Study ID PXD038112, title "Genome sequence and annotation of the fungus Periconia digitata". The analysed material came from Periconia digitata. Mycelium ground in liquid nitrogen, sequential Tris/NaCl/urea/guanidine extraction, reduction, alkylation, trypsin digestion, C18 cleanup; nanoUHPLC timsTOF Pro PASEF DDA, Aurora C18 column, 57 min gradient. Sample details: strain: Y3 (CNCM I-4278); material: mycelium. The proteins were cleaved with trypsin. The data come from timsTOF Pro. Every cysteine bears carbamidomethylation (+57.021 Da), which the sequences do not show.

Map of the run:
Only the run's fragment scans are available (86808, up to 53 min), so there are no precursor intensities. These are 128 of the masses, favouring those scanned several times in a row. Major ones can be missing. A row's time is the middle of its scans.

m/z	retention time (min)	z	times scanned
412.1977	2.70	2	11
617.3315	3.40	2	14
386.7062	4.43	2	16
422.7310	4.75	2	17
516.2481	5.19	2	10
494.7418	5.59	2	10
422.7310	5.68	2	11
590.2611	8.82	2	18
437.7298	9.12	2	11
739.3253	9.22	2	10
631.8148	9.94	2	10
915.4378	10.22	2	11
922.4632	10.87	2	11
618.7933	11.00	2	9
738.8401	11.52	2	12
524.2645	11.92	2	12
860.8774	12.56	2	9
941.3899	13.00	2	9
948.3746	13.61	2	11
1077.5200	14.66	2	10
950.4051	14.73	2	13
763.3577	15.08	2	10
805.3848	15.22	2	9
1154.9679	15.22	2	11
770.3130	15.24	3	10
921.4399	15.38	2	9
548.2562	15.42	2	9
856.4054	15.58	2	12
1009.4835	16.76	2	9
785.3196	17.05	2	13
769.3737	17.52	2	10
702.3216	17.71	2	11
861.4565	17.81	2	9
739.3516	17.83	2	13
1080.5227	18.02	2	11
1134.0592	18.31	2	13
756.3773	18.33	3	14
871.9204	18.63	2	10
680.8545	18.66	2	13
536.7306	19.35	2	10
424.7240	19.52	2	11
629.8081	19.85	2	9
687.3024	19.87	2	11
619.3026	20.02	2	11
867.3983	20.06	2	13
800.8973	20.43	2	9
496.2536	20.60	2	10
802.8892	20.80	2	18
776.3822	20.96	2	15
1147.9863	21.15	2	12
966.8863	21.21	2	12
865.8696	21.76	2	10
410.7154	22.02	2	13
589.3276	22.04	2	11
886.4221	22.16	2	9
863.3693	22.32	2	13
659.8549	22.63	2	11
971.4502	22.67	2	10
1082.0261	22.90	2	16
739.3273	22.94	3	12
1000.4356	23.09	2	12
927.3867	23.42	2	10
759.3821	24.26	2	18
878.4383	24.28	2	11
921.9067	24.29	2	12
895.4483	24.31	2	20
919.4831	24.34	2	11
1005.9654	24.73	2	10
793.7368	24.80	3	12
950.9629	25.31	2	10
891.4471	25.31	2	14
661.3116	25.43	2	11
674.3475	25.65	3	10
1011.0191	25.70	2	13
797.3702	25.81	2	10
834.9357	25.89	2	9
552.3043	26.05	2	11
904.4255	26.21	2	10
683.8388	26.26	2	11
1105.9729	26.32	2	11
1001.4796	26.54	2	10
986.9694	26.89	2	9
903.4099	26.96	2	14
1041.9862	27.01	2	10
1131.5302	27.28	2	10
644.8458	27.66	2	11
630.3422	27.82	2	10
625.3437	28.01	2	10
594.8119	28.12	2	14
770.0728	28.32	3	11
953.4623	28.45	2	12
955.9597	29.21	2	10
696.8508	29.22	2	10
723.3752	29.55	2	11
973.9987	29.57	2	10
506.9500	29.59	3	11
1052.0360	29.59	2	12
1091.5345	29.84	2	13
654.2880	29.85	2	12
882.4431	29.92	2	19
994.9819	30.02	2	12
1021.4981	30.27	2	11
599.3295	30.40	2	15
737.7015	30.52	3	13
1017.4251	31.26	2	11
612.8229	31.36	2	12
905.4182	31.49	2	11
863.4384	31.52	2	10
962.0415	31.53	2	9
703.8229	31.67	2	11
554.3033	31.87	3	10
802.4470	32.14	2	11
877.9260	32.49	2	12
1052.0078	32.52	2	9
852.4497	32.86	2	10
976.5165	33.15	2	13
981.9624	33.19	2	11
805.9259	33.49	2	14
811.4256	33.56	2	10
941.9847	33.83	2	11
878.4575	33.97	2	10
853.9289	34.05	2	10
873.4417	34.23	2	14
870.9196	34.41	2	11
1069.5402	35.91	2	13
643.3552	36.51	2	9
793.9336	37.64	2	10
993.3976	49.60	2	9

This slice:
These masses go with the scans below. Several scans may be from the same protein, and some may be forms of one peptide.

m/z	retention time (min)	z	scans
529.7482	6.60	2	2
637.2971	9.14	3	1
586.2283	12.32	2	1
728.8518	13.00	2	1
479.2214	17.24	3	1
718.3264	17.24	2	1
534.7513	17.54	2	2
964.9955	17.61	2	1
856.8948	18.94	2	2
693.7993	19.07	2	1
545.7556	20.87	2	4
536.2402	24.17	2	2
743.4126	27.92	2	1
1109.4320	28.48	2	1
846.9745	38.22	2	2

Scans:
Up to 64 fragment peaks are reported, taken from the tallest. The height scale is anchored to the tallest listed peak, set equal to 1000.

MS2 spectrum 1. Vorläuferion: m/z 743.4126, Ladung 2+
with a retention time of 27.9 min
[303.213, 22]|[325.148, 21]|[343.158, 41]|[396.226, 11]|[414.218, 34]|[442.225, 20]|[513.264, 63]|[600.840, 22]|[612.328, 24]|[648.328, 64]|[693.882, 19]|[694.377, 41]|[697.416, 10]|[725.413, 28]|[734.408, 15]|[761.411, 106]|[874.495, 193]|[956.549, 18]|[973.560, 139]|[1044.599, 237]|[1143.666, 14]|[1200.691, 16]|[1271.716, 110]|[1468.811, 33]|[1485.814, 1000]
Annotation: 303.213 = y2 +KR; 648.328 = y5 +TED; 761.411 = y6 +L; 874.495 = y7 +L; 973.560 = y8 +V; 1044.599 = y9 +A; 1143.666 = y10 +V; 1200.691 = y11 +G; 600.840 = y11^2; 1271.716 = y12 +A; 693.882 = y13^2 +D; 343.158 = b4; 442.225 = b5 +V; 513.264 = b6 +A; 612.328 = b7 +V; 725.413 = b8 +L; 956.549 = y8-17; 325.148 = b4-18; 697.416 = a8; 734.408 = prec-18^2; 1485.814 = prec
Top hit: VDAGVAVLLTEDKR 99%

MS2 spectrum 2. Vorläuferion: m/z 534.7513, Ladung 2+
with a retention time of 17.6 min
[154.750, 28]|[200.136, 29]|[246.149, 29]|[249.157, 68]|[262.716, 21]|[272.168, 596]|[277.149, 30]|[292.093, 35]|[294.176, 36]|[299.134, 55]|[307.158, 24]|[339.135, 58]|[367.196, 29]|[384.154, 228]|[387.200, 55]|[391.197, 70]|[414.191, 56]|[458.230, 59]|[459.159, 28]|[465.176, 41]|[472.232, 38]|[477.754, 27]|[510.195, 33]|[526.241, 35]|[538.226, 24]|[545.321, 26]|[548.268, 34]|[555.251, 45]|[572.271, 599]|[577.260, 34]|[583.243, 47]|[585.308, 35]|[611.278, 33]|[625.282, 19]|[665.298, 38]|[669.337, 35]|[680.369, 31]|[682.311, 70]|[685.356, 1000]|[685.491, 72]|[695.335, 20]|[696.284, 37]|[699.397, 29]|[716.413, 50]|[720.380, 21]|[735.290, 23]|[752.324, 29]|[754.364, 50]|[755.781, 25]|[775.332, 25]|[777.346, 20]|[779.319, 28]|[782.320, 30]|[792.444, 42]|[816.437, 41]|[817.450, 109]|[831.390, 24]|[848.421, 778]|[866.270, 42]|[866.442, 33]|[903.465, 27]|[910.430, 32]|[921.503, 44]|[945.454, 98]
Annotation: 272.168 = y2 +PR; 387.200 = y3 +D; 458.230 = y4 +A; 572.271 = y5 +N; 685.356 = y6 +L; 848.421 = y7 +Y; 384.154 = b3 +GYY; 611.278 = b5 +LN; 682.311 = b6 +A; 555.251 = y5-17; 831.390 = y7-17; 665.298 = b6-17; 779.319 = b7-18; 526.241 = prec-17^2; 391.197 = internal YLN; 414.191 = internal LNAD
Top hit: GYYLNADPR 99%

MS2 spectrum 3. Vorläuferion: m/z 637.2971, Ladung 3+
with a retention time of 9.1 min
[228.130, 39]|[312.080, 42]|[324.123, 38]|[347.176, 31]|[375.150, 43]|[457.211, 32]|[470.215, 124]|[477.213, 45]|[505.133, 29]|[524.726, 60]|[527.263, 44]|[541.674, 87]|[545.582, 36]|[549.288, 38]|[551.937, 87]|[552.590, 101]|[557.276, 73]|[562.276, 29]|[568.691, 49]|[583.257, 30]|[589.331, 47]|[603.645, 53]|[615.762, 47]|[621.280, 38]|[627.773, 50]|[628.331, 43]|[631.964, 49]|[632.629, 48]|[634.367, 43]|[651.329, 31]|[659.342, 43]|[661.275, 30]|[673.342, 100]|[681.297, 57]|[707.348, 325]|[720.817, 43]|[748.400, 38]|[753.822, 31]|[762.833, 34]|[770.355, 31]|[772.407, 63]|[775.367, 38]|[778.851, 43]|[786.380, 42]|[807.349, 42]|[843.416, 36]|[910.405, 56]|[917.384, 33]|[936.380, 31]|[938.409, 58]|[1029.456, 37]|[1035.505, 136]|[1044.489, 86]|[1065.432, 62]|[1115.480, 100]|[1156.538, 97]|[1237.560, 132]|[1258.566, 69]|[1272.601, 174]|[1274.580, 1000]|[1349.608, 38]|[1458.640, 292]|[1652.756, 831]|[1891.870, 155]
Annotation: nothing assigned
Top hit: unassigned

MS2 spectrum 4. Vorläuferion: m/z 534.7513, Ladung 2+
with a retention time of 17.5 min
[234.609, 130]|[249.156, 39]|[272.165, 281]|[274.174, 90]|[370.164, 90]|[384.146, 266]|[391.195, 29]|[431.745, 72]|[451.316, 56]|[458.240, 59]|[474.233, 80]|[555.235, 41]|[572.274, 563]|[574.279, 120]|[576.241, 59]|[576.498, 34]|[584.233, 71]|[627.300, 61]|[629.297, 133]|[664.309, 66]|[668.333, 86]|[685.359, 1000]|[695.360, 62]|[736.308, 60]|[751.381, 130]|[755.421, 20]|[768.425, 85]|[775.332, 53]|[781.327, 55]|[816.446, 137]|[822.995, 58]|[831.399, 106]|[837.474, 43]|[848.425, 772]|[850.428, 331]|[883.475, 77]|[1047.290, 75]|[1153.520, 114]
Same precursor as scan 2 and at about the same time. Shared peaks include that scan's y4, y5, y6 and y7.
Annotation: 458.240 = y4; 572.274 = y5 +N; 685.359 = y6 +L; 848.425 = y7 +Y; 668.333 = y6-17; 831.399 = y7-17; 664.309 = b6-18; 391.195 = internal YLN
Top hit: GYYLNADPR 99%

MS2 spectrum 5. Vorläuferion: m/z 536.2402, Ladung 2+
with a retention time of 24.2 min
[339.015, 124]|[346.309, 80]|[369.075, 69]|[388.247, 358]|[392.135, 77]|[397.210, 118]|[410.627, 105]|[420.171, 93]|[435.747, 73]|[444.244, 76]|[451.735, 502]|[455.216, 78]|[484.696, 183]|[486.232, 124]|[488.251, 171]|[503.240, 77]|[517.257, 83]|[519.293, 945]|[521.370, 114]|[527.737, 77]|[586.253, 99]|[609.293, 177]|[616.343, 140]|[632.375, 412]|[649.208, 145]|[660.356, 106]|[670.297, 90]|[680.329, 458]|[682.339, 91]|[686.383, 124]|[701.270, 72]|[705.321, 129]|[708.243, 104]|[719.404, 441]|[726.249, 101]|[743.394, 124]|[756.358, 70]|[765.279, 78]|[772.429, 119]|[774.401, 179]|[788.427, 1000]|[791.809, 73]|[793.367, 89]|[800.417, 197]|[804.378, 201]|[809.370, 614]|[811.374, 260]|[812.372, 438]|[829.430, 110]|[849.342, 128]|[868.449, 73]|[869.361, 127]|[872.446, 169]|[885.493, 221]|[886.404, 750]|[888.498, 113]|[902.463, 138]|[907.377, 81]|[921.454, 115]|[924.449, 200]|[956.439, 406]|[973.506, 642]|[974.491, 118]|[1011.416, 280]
Annotation: nothing assigned
Top hit: no confident match

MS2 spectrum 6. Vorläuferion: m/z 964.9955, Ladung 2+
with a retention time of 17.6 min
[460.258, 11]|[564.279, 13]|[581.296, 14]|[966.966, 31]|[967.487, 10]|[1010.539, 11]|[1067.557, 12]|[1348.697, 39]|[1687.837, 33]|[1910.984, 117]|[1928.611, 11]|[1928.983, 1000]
Annotation: 460.258 = y4; 1348.697 = y13; 1687.837 = y18; 581.296 = b7; 564.279 = b7-17; 1928.983 = prec
Top hit: QIGPGGAPGQGPPQQVTSPR 60%

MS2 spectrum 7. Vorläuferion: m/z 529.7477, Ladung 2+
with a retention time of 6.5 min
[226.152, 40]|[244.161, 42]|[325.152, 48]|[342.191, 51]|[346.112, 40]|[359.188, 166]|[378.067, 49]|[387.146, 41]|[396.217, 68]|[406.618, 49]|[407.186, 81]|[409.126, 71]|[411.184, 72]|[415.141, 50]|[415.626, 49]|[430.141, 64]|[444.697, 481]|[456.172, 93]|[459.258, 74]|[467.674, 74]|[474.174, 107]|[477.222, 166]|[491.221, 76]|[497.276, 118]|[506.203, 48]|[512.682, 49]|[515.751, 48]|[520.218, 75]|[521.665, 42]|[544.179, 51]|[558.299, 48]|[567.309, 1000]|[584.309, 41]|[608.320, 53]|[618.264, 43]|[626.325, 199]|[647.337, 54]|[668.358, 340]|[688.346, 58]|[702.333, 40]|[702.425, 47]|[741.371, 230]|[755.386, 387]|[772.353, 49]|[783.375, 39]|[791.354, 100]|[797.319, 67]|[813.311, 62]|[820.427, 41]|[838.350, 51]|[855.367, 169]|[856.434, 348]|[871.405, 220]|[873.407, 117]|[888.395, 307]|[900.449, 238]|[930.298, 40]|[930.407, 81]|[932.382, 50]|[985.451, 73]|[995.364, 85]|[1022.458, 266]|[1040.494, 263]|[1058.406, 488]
Annotation: 244.161 = y2 +PK; 567.309 = y5 +PPE; 668.358 = y6 +T; 755.386 = y7 +S; 856.434 = y8 +T; 226.152 = y2-18; 474.174 = b5-18; 797.319 = b8-18
Top hit: SDTSTPPEPK 99%

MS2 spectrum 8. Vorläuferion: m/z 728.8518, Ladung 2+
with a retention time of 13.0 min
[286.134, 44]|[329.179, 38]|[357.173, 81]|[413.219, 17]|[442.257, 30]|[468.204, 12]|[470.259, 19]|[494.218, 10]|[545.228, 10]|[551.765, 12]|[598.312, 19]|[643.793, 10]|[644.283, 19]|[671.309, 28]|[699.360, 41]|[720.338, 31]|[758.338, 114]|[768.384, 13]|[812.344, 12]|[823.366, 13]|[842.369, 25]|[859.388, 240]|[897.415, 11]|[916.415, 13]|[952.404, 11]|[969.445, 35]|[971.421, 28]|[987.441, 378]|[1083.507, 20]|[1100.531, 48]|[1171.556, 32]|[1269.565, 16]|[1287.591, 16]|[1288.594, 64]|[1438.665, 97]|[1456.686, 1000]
Annotation: 413.219 = y3 +HTR; 671.309 = y5 +EE; 758.338 = y6 +S; 859.388 = y7 +T; 987.441 = y8 +Q; 494.218 = y8^2; 1100.531 = y9 +I; 1171.556 = y10 +A; 643.793 = y11^2 +D; 286.134 = b3 +GLD; 357.173 = b4 +A; 470.259 = b5 +I; 598.312 = b6 +Q; 699.360 = b7 +T; 842.369 = y7-17; 969.445 = y8-18; 1083.507 = y9-17; 1269.565 = y11-17; 768.384 = b8-18; 897.415 = b9-18; 329.179 = a4; 720.338 = prec-17^2; 1456.686 = prec
Top hit: GLDAIQTSEEHTR 99%

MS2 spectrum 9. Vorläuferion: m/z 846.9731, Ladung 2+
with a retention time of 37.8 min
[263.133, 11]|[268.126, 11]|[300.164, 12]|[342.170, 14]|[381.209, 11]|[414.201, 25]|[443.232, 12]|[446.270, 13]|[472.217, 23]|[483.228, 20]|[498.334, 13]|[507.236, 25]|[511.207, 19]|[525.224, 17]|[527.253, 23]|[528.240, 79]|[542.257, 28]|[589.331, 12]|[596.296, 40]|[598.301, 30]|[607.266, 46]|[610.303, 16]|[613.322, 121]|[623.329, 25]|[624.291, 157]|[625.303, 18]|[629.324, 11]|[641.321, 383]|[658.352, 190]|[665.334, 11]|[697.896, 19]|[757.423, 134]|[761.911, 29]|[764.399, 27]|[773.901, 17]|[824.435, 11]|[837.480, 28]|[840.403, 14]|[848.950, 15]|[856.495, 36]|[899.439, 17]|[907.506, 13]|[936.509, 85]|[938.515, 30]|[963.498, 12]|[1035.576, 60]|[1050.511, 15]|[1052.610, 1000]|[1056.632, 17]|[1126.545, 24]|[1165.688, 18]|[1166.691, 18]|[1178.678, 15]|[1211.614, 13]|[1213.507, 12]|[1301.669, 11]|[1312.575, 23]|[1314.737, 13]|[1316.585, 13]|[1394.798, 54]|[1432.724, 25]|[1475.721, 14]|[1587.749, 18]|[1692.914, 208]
Annotation: 446.270 = y3 +WIK; 658.352 = y5 +PD; 757.423 = y6 +V; 856.495 = y7 +V; 1052.610 = y9 +PV; 1165.688 = y10 +I; 761.911 = y13^2 +ENN; 414.201 = b4; 528.240 = b5 +N; 641.321 = b6 +I; 936.509 = b9 +PVV; 1035.576 = b10 +V; 938.515 = y8-17; 511.207 = b5-17; 624.291 = b6-17; 613.322 = a6; 1692.914 = prec; 1166.691 = y10 iso1
Top hit: AVENNIPVVVPDWIK 90%

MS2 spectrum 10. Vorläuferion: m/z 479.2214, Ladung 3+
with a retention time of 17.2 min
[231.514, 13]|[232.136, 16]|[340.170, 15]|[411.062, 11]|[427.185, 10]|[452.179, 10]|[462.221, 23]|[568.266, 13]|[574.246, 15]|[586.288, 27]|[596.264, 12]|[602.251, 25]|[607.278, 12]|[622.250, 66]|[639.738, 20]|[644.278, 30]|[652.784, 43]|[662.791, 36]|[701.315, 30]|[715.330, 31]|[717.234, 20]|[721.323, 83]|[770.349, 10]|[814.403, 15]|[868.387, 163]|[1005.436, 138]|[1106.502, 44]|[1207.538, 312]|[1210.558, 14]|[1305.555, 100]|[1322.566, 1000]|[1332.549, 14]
Annotation: 232.136 = y2 +GR; 462.221 = y4 +TE; 622.250 = y5 +C; 721.323 = y6 +V; 868.387 = y7 +F; 1005.436 = y8 +H; 1106.502 = y9 +T; 1207.538 = y10 +T; 1322.566 = y11 +D; 568.266 = b5; 715.330 = b6 +F; 814.403 = b7 +V; 1305.555 = y11-17; 652.784 = y11-18^2
Top hit: IDTTHFVCTEGR 99%

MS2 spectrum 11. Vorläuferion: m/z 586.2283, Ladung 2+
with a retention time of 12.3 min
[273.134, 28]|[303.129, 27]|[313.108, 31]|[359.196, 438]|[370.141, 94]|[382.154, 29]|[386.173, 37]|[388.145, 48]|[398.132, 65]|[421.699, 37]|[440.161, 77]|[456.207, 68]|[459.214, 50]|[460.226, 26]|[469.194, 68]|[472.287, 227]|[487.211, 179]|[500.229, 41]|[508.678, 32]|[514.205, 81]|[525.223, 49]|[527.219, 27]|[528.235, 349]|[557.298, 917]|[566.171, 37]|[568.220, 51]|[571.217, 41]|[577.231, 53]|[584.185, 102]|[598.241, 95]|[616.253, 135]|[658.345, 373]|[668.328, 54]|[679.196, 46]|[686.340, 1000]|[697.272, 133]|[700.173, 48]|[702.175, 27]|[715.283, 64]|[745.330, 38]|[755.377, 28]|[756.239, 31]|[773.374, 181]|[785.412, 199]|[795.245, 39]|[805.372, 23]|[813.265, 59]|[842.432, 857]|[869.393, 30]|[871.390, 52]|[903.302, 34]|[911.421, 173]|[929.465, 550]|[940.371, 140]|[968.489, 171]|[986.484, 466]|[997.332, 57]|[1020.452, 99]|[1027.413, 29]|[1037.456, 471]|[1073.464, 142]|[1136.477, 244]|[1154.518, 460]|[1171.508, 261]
Annotation: 359.196 = y3 +PSR; 472.287 = y4 +L; 658.345 = y6 +AD; 773.374 = y7 +D; 940.371 = y8 +S[Phospho]; 1027.413 = y9 +S; 514.205 = y9^2; 700.173 = b7; 813.265 = b8 +L; 997.332 = b10 +PS; 755.377 = y7-18; 421.699 = y8-98^2; 715.283 = b8-98; 795.245 = b8-18; 577.231 = prec-18^2
Top hit: GSSS[Phospho]DADLPSR 90%

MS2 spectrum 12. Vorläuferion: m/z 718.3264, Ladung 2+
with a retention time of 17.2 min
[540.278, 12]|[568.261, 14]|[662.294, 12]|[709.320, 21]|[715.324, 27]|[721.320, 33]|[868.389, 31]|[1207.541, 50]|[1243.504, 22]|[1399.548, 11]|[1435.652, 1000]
The same neutral mass as scan 10, at another charge and at about the same time. The peaks in common include that scan's y6, y7 and y10.
Annotation: 721.320 = y6; 868.389 = y7 +F; 1207.541 = y10 +TTH; 709.320 = prec-18^2
Top hit: IDTTHFVCTEGR 90%

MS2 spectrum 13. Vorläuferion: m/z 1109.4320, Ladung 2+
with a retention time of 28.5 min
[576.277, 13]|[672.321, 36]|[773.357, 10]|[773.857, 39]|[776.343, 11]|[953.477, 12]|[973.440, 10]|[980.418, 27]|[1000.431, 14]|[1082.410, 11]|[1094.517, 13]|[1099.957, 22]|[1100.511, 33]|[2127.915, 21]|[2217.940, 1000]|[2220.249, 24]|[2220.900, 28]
Annotation: nothing assigned
Top hit: no reliable match

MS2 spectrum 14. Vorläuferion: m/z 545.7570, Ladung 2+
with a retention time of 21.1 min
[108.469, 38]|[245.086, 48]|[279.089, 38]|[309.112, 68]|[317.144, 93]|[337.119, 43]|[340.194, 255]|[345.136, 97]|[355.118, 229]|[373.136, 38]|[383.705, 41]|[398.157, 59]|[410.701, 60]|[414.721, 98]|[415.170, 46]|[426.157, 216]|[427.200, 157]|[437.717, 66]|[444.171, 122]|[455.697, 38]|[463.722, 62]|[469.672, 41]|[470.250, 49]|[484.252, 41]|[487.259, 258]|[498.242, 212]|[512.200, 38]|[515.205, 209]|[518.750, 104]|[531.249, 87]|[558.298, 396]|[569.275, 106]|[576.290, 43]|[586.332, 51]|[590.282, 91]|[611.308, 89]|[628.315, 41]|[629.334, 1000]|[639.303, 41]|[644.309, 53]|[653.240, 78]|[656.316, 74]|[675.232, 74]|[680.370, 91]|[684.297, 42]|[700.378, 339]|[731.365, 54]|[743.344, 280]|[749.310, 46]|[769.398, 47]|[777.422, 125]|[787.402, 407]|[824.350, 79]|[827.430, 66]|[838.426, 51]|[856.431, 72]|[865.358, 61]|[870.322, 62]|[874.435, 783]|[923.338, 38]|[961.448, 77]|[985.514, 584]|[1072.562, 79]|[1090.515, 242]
Annotation: 340.194 = y3 +HAL; 487.259 = y4 +F; 558.298 = y5 +A; 629.334 = y6 +A; 700.378 = y7 +A; 787.402 = y8 +S; 874.435 = y9 +S; 437.717 = y9^2; 769.398 = y8-18; 856.431 = y9-18; 373.136 = b4-18; 444.171 = b5-18; 515.205 = b6-18; 317.144 = internal SSAA
Top hit: ESSSAAAFHAL 99%

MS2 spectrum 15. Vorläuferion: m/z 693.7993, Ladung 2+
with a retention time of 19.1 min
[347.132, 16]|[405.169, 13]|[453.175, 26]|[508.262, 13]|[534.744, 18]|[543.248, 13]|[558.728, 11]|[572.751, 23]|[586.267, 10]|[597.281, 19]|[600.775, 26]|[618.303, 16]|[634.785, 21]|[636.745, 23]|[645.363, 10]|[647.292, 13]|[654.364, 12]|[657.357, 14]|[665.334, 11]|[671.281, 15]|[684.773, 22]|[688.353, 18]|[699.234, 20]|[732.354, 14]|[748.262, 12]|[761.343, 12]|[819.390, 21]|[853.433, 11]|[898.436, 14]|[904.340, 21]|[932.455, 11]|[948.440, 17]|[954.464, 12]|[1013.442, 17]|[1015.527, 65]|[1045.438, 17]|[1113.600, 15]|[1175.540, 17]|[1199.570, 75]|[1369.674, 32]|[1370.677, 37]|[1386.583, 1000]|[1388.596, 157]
Annotation: 688.353 = y6; 819.390 = y7 +M; 948.440 = y8 +E; 543.248 = y9^2 +H; 600.775 = y10^2 +D; 699.234 = b6; 534.744 = y9-17^2; 1386.583 = prec
Top hit: DADHEMEEVVGR 90%

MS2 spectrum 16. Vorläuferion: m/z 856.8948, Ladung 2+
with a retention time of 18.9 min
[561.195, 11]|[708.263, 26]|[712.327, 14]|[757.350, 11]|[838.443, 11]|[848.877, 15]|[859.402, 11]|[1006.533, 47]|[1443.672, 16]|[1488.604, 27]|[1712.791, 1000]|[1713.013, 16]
Annotation: nothing assigned
Top hit: none found

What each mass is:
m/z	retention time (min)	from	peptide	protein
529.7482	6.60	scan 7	SDTSTPPEPK	Chitin biosynthesis protein CHS5 (A0A9W4UR74)
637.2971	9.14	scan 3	no label	-
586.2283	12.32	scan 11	GSSS[Phospho]DADLPSR	Chitin biosynthesis protein CHS5 (A0A9W4UR74)
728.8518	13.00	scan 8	GLDAIQTSEEHTR	tRNA-intron lyase (A0A9W4XFK8)
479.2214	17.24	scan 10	IDTTHFVCTEGR	Chitin biosynthesis protein CHS5 (A0A9W4UR74)
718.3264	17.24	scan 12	IDTTHFVCTEGR	Chitin biosynthesis protein CHS5 (A0A9W4UR74)
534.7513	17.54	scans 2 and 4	GYYLNADPR	Chitin biosynthesis protein CHS5 (A0A9W4UR74)
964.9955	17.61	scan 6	QIGPGGAPGQGPPQQVTSPR (uncertain)	Chitin biosynthesis protein CHS5 (A0A9W4UR74), if the peptide is right
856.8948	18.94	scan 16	no label	-
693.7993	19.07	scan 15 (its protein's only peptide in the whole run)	DADHEMEEVVGR	DUF7603 domain-containing protein (A0A9W4U0N6) (rests on one peptide)
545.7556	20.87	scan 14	ESSSAAAFHAL	Chitin biosynthesis protein CHS5 (A0A9W4UR74)
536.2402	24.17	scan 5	no label	-
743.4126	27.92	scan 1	VDAGVAVLLTEDKR	Chitin biosynthesis protein CHS5 (A0A9W4UR74)
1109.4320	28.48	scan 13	no label	-
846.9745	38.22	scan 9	AVENNIPVVVPDWIK	Chitin biosynthesis protein CHS5 (A0A9W4UR74)

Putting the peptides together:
- Scans 1, 2, 4, 7, 9, 10, 11, 12 and 14: 7 peptides of Chitin biosynthesis protein CHS5 (PDIGIT_LOCUS12456, A0A9W4UR74). These scans cover residues 10-23, 53-63, 203-214, 221-235, 248-256, 314-323 and 359-369 of its 392 residues. Scan 6 may belong here too.